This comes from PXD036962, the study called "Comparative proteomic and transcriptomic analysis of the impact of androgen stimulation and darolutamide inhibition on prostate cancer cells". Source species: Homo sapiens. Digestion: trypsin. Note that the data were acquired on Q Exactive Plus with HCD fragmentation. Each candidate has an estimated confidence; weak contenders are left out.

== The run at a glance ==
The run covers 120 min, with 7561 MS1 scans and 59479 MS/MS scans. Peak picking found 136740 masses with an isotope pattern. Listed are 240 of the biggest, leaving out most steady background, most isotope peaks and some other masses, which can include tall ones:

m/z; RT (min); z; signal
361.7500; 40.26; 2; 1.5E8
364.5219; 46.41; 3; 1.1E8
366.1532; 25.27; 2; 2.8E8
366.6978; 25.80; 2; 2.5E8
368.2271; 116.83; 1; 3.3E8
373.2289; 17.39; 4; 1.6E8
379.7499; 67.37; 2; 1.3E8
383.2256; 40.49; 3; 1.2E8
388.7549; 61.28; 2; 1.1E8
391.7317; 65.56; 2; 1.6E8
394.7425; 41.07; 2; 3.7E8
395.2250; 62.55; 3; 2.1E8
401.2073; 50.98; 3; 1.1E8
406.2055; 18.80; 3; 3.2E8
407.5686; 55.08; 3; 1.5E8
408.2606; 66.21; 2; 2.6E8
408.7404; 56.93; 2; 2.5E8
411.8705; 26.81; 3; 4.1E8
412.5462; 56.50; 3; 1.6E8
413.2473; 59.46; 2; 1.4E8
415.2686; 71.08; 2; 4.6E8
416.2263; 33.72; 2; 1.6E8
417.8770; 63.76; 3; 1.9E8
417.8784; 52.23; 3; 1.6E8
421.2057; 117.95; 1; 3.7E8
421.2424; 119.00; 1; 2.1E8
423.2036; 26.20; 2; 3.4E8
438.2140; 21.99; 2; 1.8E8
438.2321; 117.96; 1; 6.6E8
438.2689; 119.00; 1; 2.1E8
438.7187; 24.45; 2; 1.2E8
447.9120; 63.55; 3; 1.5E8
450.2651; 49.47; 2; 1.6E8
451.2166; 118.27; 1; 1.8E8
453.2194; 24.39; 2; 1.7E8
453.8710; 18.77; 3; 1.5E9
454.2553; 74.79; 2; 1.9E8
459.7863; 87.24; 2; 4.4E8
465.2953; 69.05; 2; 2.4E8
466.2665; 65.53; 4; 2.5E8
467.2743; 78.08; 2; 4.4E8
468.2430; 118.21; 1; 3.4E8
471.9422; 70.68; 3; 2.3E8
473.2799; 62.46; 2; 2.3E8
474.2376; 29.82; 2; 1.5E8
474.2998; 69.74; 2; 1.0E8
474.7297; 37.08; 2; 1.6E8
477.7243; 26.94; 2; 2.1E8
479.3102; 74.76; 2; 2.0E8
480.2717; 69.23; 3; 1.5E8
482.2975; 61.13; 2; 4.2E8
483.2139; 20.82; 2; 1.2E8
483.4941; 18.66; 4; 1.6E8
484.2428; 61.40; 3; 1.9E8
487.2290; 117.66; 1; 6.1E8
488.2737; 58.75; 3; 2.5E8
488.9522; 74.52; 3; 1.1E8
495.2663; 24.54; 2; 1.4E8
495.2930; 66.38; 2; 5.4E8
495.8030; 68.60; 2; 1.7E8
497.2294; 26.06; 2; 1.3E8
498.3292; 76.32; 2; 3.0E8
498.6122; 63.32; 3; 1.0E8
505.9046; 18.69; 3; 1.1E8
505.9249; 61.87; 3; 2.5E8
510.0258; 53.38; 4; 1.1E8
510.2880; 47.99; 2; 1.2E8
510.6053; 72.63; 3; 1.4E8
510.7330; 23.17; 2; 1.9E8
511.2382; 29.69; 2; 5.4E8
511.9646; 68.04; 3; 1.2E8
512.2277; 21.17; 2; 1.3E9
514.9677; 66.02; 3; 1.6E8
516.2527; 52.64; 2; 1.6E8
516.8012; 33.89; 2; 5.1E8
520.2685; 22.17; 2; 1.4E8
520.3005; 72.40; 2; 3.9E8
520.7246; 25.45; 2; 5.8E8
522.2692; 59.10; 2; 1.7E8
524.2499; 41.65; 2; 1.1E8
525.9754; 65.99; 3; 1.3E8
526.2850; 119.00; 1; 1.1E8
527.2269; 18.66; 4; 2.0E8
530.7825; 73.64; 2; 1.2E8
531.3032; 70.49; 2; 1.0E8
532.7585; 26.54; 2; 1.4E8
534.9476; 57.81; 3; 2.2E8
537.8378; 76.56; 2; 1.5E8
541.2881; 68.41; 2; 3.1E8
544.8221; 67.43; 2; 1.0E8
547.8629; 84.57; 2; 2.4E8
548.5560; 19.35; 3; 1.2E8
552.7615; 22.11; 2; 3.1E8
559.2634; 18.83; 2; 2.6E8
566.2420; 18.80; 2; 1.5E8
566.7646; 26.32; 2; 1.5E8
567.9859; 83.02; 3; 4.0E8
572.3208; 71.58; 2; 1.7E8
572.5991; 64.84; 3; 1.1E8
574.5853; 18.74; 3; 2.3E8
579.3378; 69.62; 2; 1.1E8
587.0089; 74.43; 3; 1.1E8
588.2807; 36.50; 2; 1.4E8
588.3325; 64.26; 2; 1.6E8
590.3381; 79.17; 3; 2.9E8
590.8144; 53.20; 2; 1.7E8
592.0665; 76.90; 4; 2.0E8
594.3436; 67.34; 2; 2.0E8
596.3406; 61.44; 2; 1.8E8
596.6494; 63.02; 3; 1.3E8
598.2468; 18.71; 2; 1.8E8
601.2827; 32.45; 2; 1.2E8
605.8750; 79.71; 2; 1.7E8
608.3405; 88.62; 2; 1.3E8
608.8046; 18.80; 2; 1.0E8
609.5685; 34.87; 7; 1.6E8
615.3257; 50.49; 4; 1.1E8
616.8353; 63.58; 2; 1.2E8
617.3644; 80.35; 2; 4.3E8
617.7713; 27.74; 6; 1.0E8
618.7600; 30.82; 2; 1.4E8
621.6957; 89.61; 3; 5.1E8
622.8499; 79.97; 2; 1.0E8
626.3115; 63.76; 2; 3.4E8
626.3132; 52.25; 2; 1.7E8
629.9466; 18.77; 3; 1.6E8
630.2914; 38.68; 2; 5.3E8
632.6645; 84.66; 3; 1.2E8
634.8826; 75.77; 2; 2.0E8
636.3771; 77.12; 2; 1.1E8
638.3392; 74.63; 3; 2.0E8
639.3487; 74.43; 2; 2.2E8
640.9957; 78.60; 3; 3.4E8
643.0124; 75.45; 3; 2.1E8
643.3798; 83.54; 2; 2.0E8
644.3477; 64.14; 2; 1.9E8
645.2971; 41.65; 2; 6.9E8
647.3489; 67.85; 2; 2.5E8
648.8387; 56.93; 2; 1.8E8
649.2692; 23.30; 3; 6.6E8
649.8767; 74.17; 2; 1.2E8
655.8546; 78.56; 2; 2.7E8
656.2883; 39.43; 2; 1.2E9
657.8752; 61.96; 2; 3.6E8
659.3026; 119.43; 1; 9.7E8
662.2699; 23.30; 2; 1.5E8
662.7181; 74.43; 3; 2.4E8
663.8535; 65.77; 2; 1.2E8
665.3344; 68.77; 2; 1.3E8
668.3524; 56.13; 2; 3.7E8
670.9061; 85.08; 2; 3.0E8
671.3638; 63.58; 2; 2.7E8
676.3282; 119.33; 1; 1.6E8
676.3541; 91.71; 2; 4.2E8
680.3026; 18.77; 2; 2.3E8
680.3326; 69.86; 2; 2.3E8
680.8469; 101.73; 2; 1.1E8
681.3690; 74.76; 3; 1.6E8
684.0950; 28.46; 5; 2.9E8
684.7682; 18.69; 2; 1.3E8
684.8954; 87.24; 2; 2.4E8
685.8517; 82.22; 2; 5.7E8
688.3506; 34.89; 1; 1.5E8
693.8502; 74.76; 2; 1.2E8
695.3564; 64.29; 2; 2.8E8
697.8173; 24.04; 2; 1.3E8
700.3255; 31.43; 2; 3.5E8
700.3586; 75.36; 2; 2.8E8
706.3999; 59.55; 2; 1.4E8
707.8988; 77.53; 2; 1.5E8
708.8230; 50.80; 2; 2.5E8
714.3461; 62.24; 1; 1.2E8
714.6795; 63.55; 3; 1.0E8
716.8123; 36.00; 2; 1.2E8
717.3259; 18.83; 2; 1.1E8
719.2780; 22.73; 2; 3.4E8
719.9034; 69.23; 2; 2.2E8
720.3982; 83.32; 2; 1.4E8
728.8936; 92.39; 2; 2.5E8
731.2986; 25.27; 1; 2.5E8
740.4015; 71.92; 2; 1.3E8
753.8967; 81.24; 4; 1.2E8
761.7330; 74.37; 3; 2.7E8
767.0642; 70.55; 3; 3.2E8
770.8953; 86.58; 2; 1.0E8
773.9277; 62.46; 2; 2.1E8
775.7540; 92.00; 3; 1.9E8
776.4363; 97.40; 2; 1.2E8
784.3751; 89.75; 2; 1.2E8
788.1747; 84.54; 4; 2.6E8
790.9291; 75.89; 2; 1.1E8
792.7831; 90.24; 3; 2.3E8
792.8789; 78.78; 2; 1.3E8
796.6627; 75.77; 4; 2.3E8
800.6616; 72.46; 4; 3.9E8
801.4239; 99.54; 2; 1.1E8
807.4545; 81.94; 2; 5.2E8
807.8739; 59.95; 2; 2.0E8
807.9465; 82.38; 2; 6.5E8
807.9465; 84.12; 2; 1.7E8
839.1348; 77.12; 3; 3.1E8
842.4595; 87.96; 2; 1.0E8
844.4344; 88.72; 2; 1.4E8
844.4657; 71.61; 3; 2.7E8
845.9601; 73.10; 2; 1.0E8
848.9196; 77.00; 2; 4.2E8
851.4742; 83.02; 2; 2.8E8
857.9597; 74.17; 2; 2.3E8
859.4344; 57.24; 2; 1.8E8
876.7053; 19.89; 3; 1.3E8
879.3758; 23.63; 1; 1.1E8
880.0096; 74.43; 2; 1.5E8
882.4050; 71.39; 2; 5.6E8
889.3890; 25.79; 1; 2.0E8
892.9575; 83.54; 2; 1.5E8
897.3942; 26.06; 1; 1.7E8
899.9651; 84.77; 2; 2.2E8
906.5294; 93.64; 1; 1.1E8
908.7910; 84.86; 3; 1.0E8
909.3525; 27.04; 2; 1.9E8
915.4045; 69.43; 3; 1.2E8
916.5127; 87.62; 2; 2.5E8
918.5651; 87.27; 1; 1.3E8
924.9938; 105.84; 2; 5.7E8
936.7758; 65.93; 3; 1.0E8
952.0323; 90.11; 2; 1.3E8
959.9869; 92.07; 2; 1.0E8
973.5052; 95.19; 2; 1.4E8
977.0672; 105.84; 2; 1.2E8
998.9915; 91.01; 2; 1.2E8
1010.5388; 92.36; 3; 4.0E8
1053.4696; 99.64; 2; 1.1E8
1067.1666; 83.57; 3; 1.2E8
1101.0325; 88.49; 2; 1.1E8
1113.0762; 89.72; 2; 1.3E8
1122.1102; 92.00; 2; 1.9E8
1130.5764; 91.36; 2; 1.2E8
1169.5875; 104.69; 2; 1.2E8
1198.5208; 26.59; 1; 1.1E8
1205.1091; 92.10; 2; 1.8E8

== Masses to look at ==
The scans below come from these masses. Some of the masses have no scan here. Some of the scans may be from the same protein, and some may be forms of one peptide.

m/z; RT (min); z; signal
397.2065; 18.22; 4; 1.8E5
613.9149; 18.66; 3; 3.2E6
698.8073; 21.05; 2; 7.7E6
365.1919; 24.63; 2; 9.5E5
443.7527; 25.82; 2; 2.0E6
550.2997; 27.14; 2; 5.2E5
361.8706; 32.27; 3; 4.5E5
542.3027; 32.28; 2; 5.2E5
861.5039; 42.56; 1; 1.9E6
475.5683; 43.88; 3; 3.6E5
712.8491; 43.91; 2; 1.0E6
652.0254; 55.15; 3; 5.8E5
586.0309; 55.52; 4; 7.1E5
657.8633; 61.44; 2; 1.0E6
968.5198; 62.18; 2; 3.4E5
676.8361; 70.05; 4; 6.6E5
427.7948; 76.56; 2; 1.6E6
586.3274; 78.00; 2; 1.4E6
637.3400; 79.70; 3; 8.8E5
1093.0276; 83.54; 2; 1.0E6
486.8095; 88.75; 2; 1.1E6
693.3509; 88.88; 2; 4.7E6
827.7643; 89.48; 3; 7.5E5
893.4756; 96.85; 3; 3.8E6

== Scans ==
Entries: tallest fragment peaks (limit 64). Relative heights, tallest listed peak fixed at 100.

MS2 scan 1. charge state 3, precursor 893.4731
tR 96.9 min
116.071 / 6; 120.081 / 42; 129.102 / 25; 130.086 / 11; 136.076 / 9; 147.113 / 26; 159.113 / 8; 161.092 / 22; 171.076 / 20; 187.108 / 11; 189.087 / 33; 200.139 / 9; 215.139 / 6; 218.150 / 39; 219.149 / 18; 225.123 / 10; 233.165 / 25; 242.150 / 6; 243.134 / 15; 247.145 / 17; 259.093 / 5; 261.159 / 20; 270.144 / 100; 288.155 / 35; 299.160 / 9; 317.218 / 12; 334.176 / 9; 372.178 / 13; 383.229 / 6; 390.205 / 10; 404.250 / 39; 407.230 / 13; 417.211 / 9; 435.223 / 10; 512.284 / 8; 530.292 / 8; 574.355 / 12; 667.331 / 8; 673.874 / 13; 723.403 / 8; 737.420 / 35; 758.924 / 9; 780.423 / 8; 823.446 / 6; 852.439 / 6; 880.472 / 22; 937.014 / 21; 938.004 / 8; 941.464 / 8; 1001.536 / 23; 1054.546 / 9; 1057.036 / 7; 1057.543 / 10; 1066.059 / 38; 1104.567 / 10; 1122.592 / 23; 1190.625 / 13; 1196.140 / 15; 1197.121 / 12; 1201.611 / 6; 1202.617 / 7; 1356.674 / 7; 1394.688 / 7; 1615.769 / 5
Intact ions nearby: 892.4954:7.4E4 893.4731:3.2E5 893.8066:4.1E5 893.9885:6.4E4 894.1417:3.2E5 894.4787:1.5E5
Fragment assignments:
y1 +K 147.113
y2 +A 218.150
y3 +V 317.218
y3^2 159.113
y4 +S 404.250
y6 +GI 574.355
y7 +Y 737.420
y8 +D 852.439
y11 +PLQ 1190.625
y12^2 +R 673.874
y13^2 +V 723.403
y14^2 +A 758.924
y15^2 +E 823.446
y16^2 +N 880.472
y17^2 +L 937.014
y18^2 +E 1001.536
y19^2 +E 1066.059
y20^2 +L 1122.592
y21^2 +F 1196.140
b2 +TS 189.087
b3 +V 288.155
b4 +F 435.223
y1-H2O 129.102
y1-NH3 130.086
y2-H2O 200.139
y19-H2O^2 1057.036
y19-NH3^2 1057.543
b2-H2O 171.076
b3-H2O 270.144
b4-H2O 417.211
b5-H2O 530.292
a2 161.092
a4 407.230
SV internal 187.108
LE-CO internal 215.139
VF-CO internal 219.149
LE-H2O internal 225.123
FL-CO internal 233.165
LQ internal 242.150
LE internal 243.134
VF internal 247.145
EE internal 259.093
FL internal 261.159
SVF internal 334.176
LEE internal 372.178
FLE internal 390.205
imm(F) 120.081
imm(Y) 136.076
Candidate peptides:
- TSVFLEELNEAVRPLQDYGISVAK	99%
Protein: Thioredoxin domain-containing protein 16 (TXNDC16, Q9P2K2)

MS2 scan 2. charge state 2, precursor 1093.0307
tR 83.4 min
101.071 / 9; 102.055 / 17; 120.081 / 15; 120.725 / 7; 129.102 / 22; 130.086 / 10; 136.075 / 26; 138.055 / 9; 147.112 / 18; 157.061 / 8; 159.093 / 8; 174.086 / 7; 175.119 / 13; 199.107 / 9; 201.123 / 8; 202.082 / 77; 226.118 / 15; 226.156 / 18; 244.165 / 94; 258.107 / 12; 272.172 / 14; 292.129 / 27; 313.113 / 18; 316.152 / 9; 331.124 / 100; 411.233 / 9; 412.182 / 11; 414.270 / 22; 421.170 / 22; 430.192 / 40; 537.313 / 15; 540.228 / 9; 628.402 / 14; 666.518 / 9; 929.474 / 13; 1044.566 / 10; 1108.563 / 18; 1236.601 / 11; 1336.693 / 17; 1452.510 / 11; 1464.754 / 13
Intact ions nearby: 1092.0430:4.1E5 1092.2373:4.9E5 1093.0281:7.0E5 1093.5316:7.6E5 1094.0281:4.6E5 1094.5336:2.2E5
Fragment assignments:
y1 +K 147.112
y2 +P 244.165
y4 +GI 414.270
y6 +TL 628.402
y10 1108.563
b2 +NS 202.082
b3 +E 331.124
b4 +V 430.192
y1-H2O 129.102
y1-NH3 130.086
y2-H2O 226.156
y10-CH4SO 1044.566
b3-H2O 313.113
b4-H2O 412.182
a2 174.086
QE internal 258.107
YQ internal 292.129
SEV internal 316.152
YQE internal 421.170
imm(Q) 101.071
imm(E) 102.055
imm(F) 120.081
imm(Y) 136.075
Candidate peptides:
- NSEVYQEVQAM(ox)FDTLGIPK	99%
Protein: Protein FAM98B (FAM98B, Q52LJ0)

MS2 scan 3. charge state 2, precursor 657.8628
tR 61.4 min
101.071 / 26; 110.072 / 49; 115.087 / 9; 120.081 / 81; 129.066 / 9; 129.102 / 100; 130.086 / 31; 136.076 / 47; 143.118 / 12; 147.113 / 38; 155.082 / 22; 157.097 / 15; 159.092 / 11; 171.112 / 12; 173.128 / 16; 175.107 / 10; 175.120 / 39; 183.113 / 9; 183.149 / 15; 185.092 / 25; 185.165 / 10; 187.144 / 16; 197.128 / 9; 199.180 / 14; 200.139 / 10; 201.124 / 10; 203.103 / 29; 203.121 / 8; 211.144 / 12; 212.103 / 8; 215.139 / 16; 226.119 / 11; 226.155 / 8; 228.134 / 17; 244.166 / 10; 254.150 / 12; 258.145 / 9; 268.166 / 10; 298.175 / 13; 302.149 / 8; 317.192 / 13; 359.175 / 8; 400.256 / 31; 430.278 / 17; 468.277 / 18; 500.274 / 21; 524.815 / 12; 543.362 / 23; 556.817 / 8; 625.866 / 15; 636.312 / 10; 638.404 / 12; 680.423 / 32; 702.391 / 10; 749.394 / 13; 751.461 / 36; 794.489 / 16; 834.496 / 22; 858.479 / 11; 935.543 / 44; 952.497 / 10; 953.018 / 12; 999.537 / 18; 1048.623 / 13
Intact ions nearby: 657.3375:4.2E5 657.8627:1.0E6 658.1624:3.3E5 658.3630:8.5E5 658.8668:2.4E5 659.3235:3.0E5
Fragment assignments:
y1 +R 175.120
y3 +AA 317.192
y4 +L 430.278
y5 +L 543.362
y6 +H 680.423
y7 +A 751.461
y9 +TM(ox) 999.537
y9^2 500.274
y10^2 +I 556.817
b2 +TT 203.103
y8-CH4SO 834.496
y9-CH4SO 935.543
y9-CH4SO^2 468.277
y10-CH4SO 1048.623
y10-CH4SO^2 524.815
b2-H2O 185.092
b3-H2O 298.175
a2 175.107
p-CH4SO^2 625.866
imm(H) 110.072
Candidate peptides:
- TTITM(ox)AHLLAAR	99%
Protein: Protein FAM98B (FAM98B, Q52LJ0)

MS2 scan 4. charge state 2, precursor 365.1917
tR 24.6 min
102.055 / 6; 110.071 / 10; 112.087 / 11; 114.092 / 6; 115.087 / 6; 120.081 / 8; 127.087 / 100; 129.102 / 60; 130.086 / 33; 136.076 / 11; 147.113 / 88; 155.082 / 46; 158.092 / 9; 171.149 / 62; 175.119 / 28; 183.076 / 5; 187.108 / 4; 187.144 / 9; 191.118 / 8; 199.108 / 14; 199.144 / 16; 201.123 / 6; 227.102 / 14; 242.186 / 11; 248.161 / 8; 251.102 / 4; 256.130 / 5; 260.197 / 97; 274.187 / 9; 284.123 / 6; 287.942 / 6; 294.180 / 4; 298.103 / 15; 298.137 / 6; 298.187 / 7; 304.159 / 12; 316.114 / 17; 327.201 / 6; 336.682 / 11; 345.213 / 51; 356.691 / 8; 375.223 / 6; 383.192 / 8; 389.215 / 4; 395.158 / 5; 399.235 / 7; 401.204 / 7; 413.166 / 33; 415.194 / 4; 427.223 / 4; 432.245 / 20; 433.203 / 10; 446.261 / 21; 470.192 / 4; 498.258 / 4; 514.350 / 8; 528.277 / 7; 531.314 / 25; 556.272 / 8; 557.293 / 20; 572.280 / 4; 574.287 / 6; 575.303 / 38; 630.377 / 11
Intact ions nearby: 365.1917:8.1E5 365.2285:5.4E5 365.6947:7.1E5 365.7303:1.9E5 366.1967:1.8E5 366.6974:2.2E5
Fragment assignments:
y1 +K 147.113
y2 +I 260.197
y3 +D 375.223
y4 +A 446.261
y5 +E 575.303
y6^2 +P 336.682
b2 +GP 155.082
b3 +E 284.123
b5 +AD 470.192
y1-H2O 129.102
y1-NH3 130.086
y2-H2O 242.186
y5-H2O 557.293
a2 127.087
a3 256.130
PE-CO internal 199.108
PE internal 227.102
EAD-H2O internal 298.103
PEA internal 298.137
EAD internal 316.114
PEAD internal 413.166
imm(E) 102.055
Candidate peptides:
- GPEADIK	99%
Protein: Neuroblast differentiation-associated protein AHNAK (AHNAK, Q09666)

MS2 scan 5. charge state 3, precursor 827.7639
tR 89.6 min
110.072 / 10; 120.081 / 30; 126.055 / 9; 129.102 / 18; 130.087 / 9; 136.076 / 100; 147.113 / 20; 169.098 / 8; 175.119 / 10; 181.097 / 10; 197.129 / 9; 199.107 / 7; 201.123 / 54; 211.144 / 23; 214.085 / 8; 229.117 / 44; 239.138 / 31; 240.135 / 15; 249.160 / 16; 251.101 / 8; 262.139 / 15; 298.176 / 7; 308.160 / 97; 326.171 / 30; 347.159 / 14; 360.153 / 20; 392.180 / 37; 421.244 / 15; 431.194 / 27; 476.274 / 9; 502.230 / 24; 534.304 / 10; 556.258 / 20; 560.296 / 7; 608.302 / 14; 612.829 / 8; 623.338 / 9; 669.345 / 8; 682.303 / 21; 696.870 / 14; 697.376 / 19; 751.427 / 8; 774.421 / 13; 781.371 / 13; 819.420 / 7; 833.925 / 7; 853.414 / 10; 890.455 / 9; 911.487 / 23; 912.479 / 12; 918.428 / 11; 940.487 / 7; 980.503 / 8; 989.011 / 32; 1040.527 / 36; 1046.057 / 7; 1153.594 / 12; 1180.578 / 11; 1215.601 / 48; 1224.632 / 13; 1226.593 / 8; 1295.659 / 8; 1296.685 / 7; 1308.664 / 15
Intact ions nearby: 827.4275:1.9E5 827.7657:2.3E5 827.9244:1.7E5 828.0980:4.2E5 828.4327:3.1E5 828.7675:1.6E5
Fragment assignments:
y1 +K 147.113
y2 +D 262.139
y4 +TI 476.274
y5 +F 623.338
y6 +K 751.427
y10 1180.578
y11 +K 1308.664
y16^2 940.487
y17^2 +P 989.011
b2 +DL 229.117
b3 +Y 392.180
y1-H2O 129.102
y1-NH3 130.087
y17-NH3^2 980.503
a2 201.123
PTIED internal 556.258
PTIEDI internal 669.345
imm(F) 120.081
imm(Y) 136.076
Candidate peptides:
- DLYLPTIEDIKDEANKFTIDK	99%
Protein: Probable E3 ubiquitin-protein ligase HECTD4 (HECTD4, Q9Y4D8)

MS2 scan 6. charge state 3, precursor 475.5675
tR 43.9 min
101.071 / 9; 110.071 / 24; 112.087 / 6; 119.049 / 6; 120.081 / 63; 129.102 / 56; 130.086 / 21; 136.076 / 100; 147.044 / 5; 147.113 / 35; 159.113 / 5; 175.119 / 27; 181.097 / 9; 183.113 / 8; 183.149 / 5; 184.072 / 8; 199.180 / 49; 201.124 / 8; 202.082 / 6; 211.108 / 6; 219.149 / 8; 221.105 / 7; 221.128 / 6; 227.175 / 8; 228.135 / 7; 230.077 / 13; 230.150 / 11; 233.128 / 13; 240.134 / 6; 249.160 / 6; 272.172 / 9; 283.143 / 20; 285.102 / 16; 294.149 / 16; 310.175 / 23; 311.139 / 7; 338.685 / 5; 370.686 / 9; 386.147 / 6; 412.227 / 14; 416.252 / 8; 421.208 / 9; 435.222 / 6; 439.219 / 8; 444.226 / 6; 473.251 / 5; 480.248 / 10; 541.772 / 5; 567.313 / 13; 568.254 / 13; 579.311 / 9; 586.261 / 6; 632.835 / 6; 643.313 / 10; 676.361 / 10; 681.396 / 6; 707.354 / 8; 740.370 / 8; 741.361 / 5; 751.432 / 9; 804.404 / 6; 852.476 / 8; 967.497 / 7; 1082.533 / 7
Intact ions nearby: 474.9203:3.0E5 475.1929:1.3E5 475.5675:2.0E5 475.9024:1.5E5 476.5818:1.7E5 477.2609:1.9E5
Fragment assignments:
y1 +K 147.113
y2 +M(ox) 294.149
y4 +SV 480.248
y5 +Y 643.313
y6 +P 740.370
y6^2 370.686
b2 +M(ox)H 285.102
b3 +T 386.147
b5 +IS 586.261
y1-H2O 129.102
y1-NH3 130.086
y2-CH4SO 230.150
y4-CH4SO 416.252
y5-CH4SO 579.311
y6-CH4SO^2 338.685
b2-CH4SO 221.105
b5-H2O 568.254
imm(H) 110.071
imm(Y) 136.076
Candidate peptides:
- M(ox)HTISVPYSVM(ox)K	99%
Protein: Disco-interacting protein 2 homolog B (DIP2B, Q9P265)
Further peaks fit a co-eluting peptide: ILNDDTALKEYK [z=3] - b2 227.175, y2 310.175, y3 439.219, y4 567.313, y6 751.432, y9 1082.533

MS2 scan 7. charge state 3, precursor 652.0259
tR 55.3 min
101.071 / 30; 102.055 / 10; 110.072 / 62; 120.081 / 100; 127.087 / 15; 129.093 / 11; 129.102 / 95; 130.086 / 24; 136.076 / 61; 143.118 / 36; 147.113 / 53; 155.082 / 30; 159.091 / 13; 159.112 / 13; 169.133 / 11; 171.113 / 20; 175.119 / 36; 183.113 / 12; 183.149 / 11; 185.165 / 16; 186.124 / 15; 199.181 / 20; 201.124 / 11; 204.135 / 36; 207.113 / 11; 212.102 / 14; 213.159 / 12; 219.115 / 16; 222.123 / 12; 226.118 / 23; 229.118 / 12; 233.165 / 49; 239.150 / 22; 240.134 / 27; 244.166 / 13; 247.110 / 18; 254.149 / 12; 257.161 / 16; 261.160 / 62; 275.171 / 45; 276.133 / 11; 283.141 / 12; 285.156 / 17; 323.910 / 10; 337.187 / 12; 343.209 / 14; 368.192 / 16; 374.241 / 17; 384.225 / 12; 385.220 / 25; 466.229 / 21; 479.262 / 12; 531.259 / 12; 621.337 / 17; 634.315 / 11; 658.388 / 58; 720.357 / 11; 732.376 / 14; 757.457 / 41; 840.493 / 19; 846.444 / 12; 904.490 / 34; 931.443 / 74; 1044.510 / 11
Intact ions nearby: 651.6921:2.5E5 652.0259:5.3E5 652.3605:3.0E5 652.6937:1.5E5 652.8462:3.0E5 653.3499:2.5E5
Fragment assignments:
y1 +K 147.113
y2 +G 204.135
y3 +A 275.171
y4 +V 374.241
y5^2 +L 244.166
y7 +GN 658.388
y8 +V 757.457
y9 +M(ox) 904.490
b2 +QK 257.161
b3 +Q 385.220
y1-H2O 129.102
y1-NH3 130.086
y2-H2O 186.124
y9-CH4SO 840.493
b2-H2O 239.150
b2-NH3 240.134
b2-H2O^2 120.081
b3-NH3 368.192
b6-NH3 621.337
b9-NH3 846.444
a1 101.071
GPA internal 226.118
PGV internal 254.149
QPG internal 283.141
GNL internal 285.156
VGNL internal 384.225
PGVGPA internal 479.262
Candidate peptides:
- QKQPGVGPASVM(ox)VGNLVAGK selected as M+1	99%
Protein: Disco-interacting protein 2 homolog B (DIP2B, Q9P265)

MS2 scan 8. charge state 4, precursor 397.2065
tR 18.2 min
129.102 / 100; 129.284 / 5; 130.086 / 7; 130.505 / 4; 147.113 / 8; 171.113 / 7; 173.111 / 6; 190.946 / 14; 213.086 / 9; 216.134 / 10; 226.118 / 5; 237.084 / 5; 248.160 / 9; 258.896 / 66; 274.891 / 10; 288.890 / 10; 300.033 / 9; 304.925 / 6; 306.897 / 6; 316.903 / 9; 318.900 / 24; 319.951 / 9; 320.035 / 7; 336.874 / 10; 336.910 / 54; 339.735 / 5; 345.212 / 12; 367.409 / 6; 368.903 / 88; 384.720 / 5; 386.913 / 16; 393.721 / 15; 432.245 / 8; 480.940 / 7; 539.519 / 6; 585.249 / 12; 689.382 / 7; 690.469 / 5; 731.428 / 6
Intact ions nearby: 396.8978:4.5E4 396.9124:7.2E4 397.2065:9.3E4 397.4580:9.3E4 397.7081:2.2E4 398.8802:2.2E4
Fragment assignments:
y1 +K 147.113
y2 +T 248.160
y3 +P 345.212
y3^2 173.111
y4 +S 432.245
y6 +EK 689.382
y7^2 +P 393.721
b2 +SK 216.134
y1-H2O 129.102
y1-NH3 130.086
y7-H2O^2 384.720
Candidate peptides:
- SKPDEKDPEKSPTK	90%
Protein: Probable E3 ubiquitin-protein ligase HECTD4 (HECTD4, Q9Y4D8)

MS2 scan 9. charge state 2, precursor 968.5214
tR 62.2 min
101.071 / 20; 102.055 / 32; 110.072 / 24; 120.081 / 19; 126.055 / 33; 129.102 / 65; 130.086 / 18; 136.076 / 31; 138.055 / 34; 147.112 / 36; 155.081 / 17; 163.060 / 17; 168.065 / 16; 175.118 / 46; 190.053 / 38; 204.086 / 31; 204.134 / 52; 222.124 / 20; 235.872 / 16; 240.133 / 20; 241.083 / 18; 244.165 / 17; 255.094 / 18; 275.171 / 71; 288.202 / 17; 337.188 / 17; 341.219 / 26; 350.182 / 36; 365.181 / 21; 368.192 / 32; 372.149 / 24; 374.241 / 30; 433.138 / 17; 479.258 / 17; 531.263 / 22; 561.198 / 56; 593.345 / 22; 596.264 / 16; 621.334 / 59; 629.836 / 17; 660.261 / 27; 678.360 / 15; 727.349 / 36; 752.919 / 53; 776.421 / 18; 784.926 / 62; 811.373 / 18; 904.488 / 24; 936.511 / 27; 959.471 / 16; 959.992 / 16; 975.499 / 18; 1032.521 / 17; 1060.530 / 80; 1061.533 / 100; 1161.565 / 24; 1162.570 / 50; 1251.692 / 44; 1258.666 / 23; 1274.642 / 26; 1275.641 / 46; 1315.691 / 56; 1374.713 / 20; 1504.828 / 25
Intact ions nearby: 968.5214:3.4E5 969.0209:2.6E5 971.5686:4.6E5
Fragment assignments:
y1 +K 147.112
y2 +G 204.134
y3 +A 275.171
y4 +V 374.241
y9 904.488
y13 1258.666
y13^2 629.836
y14 +G 1315.691
y17^2 +PGV 784.926
b2 +(pyro)-QK 240.133
b3 +Q 368.192
b6 +PGV 621.334
b7 +G 678.360
y1-H2O 129.102
y1-NH3 130.086
b2-H2O 222.124
b3-H2O 350.182
b12-H2O 1161.565
p-CH4SO^2 936.511
p-NH3^2 959.992
LVAG internal 341.219
PGVGPA internal 479.258
imm(Q) 101.071
Candidate peptides:
- (pyro)-QKQPGVGPASVM(ox)VGNLVAGK	90%
Protein: Disco-interacting protein 2 homolog B (DIP2B, Q9P265)

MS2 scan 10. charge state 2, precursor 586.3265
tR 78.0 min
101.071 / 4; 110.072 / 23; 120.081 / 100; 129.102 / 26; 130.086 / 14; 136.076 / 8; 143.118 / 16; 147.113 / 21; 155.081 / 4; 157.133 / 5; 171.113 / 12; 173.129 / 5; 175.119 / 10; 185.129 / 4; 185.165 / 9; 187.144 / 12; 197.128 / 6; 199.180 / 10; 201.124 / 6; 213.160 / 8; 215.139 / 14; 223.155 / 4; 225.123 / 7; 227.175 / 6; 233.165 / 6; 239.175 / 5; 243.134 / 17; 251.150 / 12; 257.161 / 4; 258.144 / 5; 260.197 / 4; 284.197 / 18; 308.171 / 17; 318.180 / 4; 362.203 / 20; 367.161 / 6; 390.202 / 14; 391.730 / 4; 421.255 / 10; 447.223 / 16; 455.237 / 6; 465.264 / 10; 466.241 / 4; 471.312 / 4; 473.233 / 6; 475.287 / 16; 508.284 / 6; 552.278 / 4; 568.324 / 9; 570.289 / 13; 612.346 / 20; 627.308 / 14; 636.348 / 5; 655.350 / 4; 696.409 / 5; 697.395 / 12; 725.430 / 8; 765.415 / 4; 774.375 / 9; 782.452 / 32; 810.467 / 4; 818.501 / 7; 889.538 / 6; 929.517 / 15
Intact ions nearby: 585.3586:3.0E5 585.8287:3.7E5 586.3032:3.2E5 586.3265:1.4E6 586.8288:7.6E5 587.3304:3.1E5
Fragment assignments:
y1 +K 147.113
y3 +SQ 362.203
y4 +L 475.287
y5 +H 612.346
y6 +L 725.430
y7 +G 782.452
y7^2 391.730
y8 +F 929.517
y8^2 465.264
b2 +(fo)-TL 243.134
b3 +F 390.202
b4 +G 447.223
y1-H2O 129.102
y1-NH3 130.086
y2-H2O 257.161
y2-NH3 258.144
b2-H2O 225.123
a2 215.139
GL-CO internal 143.118
GL internal 171.113
LS-CO internal 173.129
LS internal 201.124
LH-CO internal 223.155
LH internal 251.150
GLH internal 308.171
LFG internal 318.180
GLHL internal 421.255
FGLH internal 455.237
HLSQ internal 466.241
imm(Q) 101.071
imm(H) 110.072
imm(F) 120.081
Candidate peptides:
- (fo)-TLFGLHLSQK	90%
Protein: Bifunctional purine biosynthesis protein ATIC (ATIC, P31939)

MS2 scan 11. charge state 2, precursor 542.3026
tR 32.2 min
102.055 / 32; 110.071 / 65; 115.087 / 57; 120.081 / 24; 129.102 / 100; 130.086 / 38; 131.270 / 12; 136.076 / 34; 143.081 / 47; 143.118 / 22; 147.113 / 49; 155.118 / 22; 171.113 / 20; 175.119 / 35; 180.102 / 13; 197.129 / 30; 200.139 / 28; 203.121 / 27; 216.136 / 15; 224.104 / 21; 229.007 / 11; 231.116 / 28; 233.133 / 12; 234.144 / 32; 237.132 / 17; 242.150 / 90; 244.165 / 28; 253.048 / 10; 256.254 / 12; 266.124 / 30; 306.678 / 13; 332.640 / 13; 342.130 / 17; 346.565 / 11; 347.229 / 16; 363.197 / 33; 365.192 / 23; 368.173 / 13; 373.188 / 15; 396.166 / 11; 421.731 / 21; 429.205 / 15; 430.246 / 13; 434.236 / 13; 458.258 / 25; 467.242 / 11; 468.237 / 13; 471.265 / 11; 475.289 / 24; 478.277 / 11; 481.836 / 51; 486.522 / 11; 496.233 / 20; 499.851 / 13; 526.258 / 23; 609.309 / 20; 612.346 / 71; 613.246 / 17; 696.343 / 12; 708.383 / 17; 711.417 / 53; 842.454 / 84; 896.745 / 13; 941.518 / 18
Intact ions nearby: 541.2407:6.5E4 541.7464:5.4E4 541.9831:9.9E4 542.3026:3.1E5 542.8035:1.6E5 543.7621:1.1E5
Fragment assignments:
y1 +K 147.113
y2 +S 234.144
y3 +L 347.229
y4 +Q 475.289
y5 +H 612.346
y5^2 306.678
y6 +V 711.417
y7 +M 842.454
y7^2 421.731
y8 +V 941.518
y8^2 471.265
b2 +AA 143.081
b3 +V 242.150
b4 +M 373.188
b6 +VH 609.309
y1-H2O 129.102
y1-NH3 130.086
y2-H2O 216.136
y4-NH3 458.258
a2 115.087
AV-CO internal 143.118
AV internal 171.113
VM-CO internal 203.121
VM internal 231.116
VH internal 237.132
HQ internal 266.124
VHQ internal 365.192
MVH internal 368.173
VMVH internal 467.242
VHQL internal 478.277
MVHQ internal 496.233
imm(H) 110.071
Candidate peptides:
- AAVMVHQLSK	99%
Protein: Catenin beta-1 (CTNNB1, P35222)

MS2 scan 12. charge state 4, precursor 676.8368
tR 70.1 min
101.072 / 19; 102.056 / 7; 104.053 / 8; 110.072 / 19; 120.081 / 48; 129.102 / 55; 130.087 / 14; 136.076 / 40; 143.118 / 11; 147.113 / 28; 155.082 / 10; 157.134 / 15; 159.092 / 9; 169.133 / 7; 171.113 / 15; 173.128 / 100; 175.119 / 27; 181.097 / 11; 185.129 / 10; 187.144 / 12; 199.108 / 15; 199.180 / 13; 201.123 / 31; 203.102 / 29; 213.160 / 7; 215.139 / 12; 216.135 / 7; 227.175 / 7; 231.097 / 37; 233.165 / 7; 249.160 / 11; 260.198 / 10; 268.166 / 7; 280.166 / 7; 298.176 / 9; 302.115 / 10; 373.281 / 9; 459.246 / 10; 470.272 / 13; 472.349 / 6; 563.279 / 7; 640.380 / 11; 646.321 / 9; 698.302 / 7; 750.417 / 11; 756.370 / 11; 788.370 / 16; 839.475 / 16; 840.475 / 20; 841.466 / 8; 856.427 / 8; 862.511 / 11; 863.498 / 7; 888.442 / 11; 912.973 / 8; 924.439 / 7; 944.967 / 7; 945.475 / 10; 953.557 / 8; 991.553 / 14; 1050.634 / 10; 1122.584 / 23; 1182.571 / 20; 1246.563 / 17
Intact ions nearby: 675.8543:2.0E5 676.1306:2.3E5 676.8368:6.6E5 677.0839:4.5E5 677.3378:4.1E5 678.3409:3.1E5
Fragment assignments:
y1 +R 175.119
y3 +FH 459.246
y9 1246.563
y13^2 788.370
y16^2 +LSI 944.967
b2 +TV 201.123
y9-CH4SO 1182.571
y13-CH4SO^2 756.370
y16-CH4SO^2 912.973
b7-H2O 698.302
a2 173.128
PTV-H2O internal 280.166
PTV internal 298.176
imm(E) 102.056
imm(M) 104.053
imm(H) 110.072
imm(F) 120.081
imm(W) 159.092
y16^2 isotope 945.475
Candidate peptides:
- TVDSDPTVLSIGGSKPEDM(ox)LWFHR selected as M+1	80%
- none of these	20%
Protein: Probable E3 ubiquitin-protein ligase HECTD4 (HECTD4, Q9Y4D8), if the peptide is right

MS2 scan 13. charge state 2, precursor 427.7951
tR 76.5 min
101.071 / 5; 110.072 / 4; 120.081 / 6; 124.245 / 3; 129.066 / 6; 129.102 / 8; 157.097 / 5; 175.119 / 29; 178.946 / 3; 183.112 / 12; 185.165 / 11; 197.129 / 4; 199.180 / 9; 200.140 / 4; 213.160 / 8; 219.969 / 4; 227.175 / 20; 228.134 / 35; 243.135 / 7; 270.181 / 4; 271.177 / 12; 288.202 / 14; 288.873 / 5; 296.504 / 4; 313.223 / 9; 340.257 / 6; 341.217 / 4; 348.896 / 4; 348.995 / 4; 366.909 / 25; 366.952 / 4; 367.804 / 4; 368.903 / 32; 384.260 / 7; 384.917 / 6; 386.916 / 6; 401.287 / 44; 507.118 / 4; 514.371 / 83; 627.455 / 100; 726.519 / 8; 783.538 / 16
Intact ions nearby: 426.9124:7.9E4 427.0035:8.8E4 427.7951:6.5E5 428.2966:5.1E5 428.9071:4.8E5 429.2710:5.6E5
Fragment assignments:
y1 +R 175.119
y2 +L 288.202
y3 +L 401.287
y4 +L 514.371
y5 +L 627.455
y6 +V 726.519
y7 +G 783.538
b2 +AG 129.066
b3 +V 228.134
b4 +L 341.217
y2-NH3 271.177
y3-NH3 384.260
a2 101.071
a3 200.140
a4 313.223
GV-CO internal 129.102
GV internal 157.097
VL-CO internal 185.165
LL-CO internal 199.180
VL internal 213.160
LL internal 227.175
GVL internal 270.181
LLL internal 340.257
Candidate peptides:
- AGVLLLLR	99%
Protein: Thioredoxin domain-containing protein 16 (TXNDC16, Q9P2K2)

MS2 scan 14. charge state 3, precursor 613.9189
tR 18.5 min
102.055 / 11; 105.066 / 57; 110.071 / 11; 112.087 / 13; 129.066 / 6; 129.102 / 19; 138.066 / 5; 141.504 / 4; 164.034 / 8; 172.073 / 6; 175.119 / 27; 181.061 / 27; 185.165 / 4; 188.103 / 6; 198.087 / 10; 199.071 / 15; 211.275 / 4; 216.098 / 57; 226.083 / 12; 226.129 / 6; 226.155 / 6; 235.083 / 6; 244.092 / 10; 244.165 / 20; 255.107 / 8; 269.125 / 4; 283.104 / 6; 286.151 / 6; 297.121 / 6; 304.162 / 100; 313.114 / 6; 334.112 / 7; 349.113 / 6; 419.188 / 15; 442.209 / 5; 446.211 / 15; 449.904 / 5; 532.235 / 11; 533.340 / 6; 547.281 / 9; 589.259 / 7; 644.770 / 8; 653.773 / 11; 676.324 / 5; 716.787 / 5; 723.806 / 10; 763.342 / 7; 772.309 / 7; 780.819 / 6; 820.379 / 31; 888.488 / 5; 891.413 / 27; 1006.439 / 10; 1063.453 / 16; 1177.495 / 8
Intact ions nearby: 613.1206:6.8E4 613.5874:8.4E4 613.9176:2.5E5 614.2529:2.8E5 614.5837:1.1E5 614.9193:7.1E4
Fragment assignments:
y1 +R 175.119
y2 +E 304.162
y3 +D 419.188
y4 +K 547.281
y5 +E 676.324
y7 +GS 820.379
y8 +A 891.413
y8^2 446.211
y9 +D 1006.439
y10 +G 1063.453
y10^2 532.235
y11 +N 1177.495
y11^2 589.259
y12^2 +E 653.773
b2 +SQ 216.098
y2-H2O 286.151
y12-H2O^2 644.770
b2-H2O 198.087
b2-NH3 199.071
b3-NH3 313.114
a2 188.103
AG internal 129.066
NG internal 172.073
EN-H2O internal 226.083
EN internal 244.092
imm(E) 102.055
imm(R-NH3) 112.087
Candidate peptides:
- SQNGM(ox)ENGDAGSEKDER	99%
Protein: Chromodomain Y-like protein 2 (CDYL2, Q8N8U2)

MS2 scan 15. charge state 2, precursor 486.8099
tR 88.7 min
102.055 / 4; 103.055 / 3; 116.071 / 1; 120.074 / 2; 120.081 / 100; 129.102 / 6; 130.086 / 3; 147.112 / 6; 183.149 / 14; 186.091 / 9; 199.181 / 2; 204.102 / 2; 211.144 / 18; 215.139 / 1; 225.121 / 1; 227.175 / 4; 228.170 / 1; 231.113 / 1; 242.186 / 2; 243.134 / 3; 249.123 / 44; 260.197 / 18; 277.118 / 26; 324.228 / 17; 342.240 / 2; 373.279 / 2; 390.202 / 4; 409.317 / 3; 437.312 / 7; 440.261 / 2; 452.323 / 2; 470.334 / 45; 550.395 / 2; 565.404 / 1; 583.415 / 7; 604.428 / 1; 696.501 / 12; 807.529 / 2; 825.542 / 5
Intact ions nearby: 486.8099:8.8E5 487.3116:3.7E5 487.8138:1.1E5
Fragment assignments:
y1 +K 147.112
y2 +L 260.197
y3 +I 373.279
y4 +P 470.334
y5 +L 583.415
y6 +L 696.501
y7 +E 825.542
b2 +FE 277.118
b3 +L 390.202
y1-H2O 129.102
y1-NH3 130.086
y2-H2O 242.186
y4-H2O 452.323
y7-H2O 807.529
a2 249.123
LP-CO internal 183.149
LL-CO internal 199.181
LP internal 211.144
EL-CO internal 215.139
LL internal 227.175
EL internal 243.134
LLP internal 324.228
LLPI internal 437.312
imm(E) 102.055
imm(F) 120.081
Candidate peptides:
- FELLPILK	99%
Protein: Zinc finger protein 654 (ZNF654, Q8IZM8)

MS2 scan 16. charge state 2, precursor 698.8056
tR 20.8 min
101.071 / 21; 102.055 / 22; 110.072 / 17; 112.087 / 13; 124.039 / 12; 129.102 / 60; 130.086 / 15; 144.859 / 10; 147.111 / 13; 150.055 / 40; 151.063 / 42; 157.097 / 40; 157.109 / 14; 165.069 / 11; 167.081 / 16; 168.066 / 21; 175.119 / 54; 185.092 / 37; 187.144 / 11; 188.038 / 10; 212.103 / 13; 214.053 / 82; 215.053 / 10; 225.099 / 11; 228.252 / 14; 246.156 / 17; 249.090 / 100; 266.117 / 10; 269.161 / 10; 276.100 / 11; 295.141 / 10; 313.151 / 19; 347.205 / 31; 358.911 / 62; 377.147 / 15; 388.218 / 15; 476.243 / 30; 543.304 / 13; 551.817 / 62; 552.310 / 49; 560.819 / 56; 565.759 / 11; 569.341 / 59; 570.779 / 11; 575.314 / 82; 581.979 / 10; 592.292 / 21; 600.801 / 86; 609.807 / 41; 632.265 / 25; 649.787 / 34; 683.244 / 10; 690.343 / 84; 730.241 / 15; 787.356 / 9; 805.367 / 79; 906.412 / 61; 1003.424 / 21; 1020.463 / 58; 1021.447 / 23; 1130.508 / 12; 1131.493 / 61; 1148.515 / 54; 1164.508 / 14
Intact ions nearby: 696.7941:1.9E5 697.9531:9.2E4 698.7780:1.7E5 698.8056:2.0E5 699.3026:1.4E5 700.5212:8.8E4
Fragment assignments:
y1 +R 175.119
y2 +A 246.156
y3 +T 347.205
y4 +E 476.243
y5 +V 575.314
y6 +D 690.343
y7 +N(deam) 805.367
y8 +T 906.412
y9 +N 1020.463
y10 +Q 1148.515
b2 +TM(ox) 249.090
b3 +Q 377.147
y1-H2O 157.109
y7-H2O 787.356
y9-NH3 1003.424
y10-H2O 1130.508
y10-NH3 1131.493
y10-H2O^2 565.759
b2-CH4SO 185.092
b3-CH4SO 313.151
imm(Q) 101.071
imm(E) 102.055
imm(R-NH3) 112.087
Candidate peptides:
- TM(ox)QNTN(deam)DVETAR	99%
Protein: Catenin beta-1 (CTNNB1, P35222)

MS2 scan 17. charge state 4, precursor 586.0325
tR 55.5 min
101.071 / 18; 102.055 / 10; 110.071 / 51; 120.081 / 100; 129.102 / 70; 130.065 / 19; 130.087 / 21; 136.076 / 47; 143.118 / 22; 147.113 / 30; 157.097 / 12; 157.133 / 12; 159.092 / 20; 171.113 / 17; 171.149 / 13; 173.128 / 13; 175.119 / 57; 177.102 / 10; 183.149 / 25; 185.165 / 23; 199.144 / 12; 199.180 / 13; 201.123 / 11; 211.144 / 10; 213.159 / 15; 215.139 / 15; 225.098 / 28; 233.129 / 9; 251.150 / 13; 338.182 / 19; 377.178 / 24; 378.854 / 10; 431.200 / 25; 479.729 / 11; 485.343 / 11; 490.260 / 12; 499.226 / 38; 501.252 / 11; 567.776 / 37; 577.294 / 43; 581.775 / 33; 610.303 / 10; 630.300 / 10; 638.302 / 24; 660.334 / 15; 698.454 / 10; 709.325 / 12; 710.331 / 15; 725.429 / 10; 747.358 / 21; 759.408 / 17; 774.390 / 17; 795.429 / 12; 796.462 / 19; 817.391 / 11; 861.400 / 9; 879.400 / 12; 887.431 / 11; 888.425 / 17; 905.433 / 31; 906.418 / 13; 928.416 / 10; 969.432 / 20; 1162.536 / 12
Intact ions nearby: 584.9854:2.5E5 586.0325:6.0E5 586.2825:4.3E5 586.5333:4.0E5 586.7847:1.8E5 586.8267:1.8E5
Fragment assignments:
y1 +R 175.119
y3 +SD 377.178
y4 +L 490.260
y5 +S 577.294
y9 969.432
b2 +SH 225.098
b3 +L 338.182
b4 +Y 501.252
b5 +H 638.302
b8 +PGS 879.400
b10 +PW 1162.536
b10^2 581.775
b11^2 +P 630.300
y6-CH4SO 660.334
y7-CH4SO 747.358
y9-CH4SO 905.433
b8-H2O 861.400
b8-H2O^2 431.200
b9-H2O^2 479.729
imm(H) 110.071
imm(Y) 136.076
imm(W) 159.092
Candidate peptides:
- SHLYHPGSPWPIGTSM(ox)SLSDR	99%
Protein: Neogenin (NEO1, Q92859)

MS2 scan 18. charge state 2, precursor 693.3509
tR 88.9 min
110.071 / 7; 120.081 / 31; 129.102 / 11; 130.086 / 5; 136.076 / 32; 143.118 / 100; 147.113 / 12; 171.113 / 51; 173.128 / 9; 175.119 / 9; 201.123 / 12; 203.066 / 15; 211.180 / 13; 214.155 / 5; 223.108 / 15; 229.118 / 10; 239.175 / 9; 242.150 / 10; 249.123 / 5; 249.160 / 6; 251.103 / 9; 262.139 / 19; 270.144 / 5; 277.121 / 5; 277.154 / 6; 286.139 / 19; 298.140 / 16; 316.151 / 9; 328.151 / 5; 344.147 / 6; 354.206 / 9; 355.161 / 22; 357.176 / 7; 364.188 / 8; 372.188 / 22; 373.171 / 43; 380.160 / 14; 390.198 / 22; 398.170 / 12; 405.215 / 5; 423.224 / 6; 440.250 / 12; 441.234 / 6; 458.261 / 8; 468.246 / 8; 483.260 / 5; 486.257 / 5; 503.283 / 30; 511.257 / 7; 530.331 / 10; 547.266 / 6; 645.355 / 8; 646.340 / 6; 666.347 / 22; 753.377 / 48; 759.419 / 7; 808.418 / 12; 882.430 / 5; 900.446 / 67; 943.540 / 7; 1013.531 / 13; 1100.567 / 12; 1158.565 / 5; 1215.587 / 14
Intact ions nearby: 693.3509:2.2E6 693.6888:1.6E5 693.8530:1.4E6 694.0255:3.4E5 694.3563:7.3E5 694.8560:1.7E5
Fragment assignments:
y1 +K 147.113
y2 +D 262.139
y3 +Q 390.198
y4 +L 503.283
y5 +Y 666.347
y6 +S 753.377
y7 +F 900.446
y8 +L 1013.531
y9 +S 1100.567
y10 +D 1215.587
b2 +GL 171.113
b3 +D 286.139
b4 +S 373.171
b5 +L 486.257
y1-H2O 129.102
y1-NH3 130.086
y3-H2O 372.188
y7-H2O 882.430
b4-H2O 355.161
b5-H2O 468.246
a2 143.118
a5 458.261
SL-CO internal 173.128
SL internal 201.123
DS internal 203.066
LQ-CO internal 214.155
SY-CO internal 223.108
LD internal 229.118
LQ internal 242.150
YL-CO internal 249.160
SY internal 251.103
YL internal 277.154
LDS-H2O internal 298.140
LDS internal 316.151
LQD internal 357.176
SYL internal 364.188
FSY-H2O internal 380.160
FSY internal 398.170
YLQ internal 405.215
LFSY internal 511.257
imm(F) 120.081
imm(Y) 136.076
Candidate peptides:
- GLDSLFSYLQDK	99%
Protein: Chromodomain Y-like protein 2 (CDYL2, Q8N8U2)

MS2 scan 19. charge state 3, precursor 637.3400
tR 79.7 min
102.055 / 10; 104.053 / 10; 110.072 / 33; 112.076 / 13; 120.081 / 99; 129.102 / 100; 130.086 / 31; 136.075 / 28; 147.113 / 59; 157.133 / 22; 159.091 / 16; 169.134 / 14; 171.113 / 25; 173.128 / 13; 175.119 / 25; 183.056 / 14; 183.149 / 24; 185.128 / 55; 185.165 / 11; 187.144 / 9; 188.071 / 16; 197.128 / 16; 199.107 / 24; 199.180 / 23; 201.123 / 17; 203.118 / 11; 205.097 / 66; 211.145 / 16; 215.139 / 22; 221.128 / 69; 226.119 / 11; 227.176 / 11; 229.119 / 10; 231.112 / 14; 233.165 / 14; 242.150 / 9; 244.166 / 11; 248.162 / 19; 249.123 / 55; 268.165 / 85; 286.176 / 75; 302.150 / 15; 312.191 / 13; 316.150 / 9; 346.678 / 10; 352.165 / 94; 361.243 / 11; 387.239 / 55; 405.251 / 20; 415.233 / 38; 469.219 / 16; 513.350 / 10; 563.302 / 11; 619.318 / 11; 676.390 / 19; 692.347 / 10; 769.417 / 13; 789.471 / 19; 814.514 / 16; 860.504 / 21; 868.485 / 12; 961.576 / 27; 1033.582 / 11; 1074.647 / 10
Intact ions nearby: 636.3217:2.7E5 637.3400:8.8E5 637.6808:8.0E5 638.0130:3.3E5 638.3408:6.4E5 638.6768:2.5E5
Fragment assignments: nothing assigned
Candidate peptides: none found

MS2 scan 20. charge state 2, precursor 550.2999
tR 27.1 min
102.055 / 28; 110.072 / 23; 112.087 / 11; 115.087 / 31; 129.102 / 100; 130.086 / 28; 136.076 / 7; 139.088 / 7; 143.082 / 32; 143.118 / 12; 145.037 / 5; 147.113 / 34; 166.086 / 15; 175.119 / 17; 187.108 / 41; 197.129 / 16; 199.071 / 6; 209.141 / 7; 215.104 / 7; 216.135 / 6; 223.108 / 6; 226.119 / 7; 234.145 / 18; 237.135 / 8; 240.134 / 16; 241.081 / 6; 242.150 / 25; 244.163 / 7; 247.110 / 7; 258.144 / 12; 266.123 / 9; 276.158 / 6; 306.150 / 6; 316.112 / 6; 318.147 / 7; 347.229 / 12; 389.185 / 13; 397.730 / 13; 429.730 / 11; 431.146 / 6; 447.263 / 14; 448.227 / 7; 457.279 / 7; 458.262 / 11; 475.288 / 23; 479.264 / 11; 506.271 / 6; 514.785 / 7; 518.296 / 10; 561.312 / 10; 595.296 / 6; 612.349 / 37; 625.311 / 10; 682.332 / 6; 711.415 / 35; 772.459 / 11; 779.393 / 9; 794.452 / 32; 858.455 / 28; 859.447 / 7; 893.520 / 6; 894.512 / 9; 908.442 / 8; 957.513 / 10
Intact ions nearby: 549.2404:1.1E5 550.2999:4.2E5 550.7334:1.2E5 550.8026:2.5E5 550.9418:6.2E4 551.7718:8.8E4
Relative to scan 11, this peptide measures about 15.99 Da heavier. The peaks in common include that scan's b2, b3, y1, y2, y3, y4, y5 and y6. Shifted by that mass, divided by the ion's charge: scan 11's b4 to 389.185, b6 to 625.311, y7 to 858.455, y7^2 to 429.730, y8 to 957.513.
Fragment assignments:
y1 +K 147.113
y2 +S 234.145
y3 +L 347.229
y4 +Q 475.288
y5 +H 612.349
y6 +V 711.415
y7 +M(ox) 858.455
y7^2 429.730
y8 +V 957.513
y8^2 479.264
y9^2 +A 514.785
b2 +AA 143.082
b3 +V 242.150
b4 +M(ox) 389.185
b6 +VH 625.311
y1-H2O 129.102
y1-NH3 130.086
y2-H2O 216.135
y4-H2O 457.279
y4-NH3 458.262
y7-CH4SO 794.452
y7-CH4SO^2 397.730
y8-CH4SO 893.520
y8-CH4SO^2 447.263
y9-NH3^2 506.271
b6-CH4SO 561.312
a2 115.087
VH-CO internal 209.141
VH internal 237.135
VM(ox) internal 247.110
HQ internal 266.123
AVM(ox) internal 318.147
imm(H) 110.072
Candidate peptides:
- AAVM(ox)VHQLSK	99%
Protein: Catenin beta-1 (CTNNB1, P35222)

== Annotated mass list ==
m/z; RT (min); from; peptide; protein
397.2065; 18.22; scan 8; SKPDEKDPEKSPTK; HECTD4
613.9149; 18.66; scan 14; SQNGM(ox)ENGDAGSEKDER; CDYL2
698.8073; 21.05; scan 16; TM(ox)QNTN(deam)DVETAR; CTNNB1
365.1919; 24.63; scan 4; GPEADIK; AHNAK
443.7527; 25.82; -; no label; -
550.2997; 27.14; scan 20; AAVM(ox)VHQLSK; CTNNB1
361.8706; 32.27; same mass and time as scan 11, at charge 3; AAVMVHQLSK; CTNNB1
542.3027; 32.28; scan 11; AAVMVHQLSK; CTNNB1
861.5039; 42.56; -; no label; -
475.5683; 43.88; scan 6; M(ox)HTISVPYSVM(ox)K; DIP2B
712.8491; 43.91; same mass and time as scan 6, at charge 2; M(ox)HTISVPYSVM(ox)K; DIP2B
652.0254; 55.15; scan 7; QKQPGVGPASVM(ox)VGNLVAGK selected as M+1; DIP2B
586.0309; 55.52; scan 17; SHLYHPGSPWPIGTSM(ox)SLSDR; NEO1
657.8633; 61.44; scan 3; TTITM(ox)AHLLAAR; FAM98B
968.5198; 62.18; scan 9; (pyro)-QKQPGVGPASVM(ox)VGNLVAGK; DIP2B
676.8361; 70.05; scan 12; TVDSDPTVLSIGGSKPEDM(ox)LWFHR selected as M+1 (uncertain); HECTD4, if the peptide is right
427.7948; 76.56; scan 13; AGVLLLLR; TXNDC16
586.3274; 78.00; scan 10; (fo)-TLFGLHLSQK; ATIC
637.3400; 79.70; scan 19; no label; -
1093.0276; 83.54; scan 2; NSEVYQEVQAM(ox)FDTLGIPK; FAM98B
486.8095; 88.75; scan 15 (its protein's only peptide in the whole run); FELLPILK; ZNF654 (rests on one peptide)
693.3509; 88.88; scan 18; GLDSLFSYLQDK; CDYL2
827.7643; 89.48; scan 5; DLYLPTIEDIKDEANKFTIDK; HECTD4
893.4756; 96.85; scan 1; TSVFLEELNEAVRPLQDYGISVAK; TXNDC16

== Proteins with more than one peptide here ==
- Scans 1 and 13: 2 peptides of Thioredoxin domain-containing protein 16 (TXNDC16, Q9P2K2). These scans cover residues 58-81 and 301-308 of its 825 residues.
- Scans 2 and 3: 2 peptides of Protein FAM98B (FAM98B, Q52LJ0). These scans cover residues 143-161 and 264-275 of its 433 residues.
- Scans 5 and 8: 2 peptides of Probable E3 ubiquitin-protein ligase HECTD4 (HECTD4, Q9Y4D8). These scans cover residues 2311-2331 and 3385-3398 of its 3996 residues. Scan 12 may belong here too.
- Scans 6, 7 and 9: 2 peptides of Disco-interacting protein 2 homolog B (DIP2B, Q9P265). These scans cover residues 579-590 and 947-966 of its 1576 residues.
- Scans 11, 16 and 20: 2 peptides of Catenin beta-1 (CTNNB1, P35222). These scans cover residues 171-180 and 201-212 of its 781 residues.
- Scans 14 and 18: 2 peptides of Chromodomain Y-like protein 2 (CDYL2, Q8N8U2). These scans cover residues 152-168 and 491-502 of its 506 residues.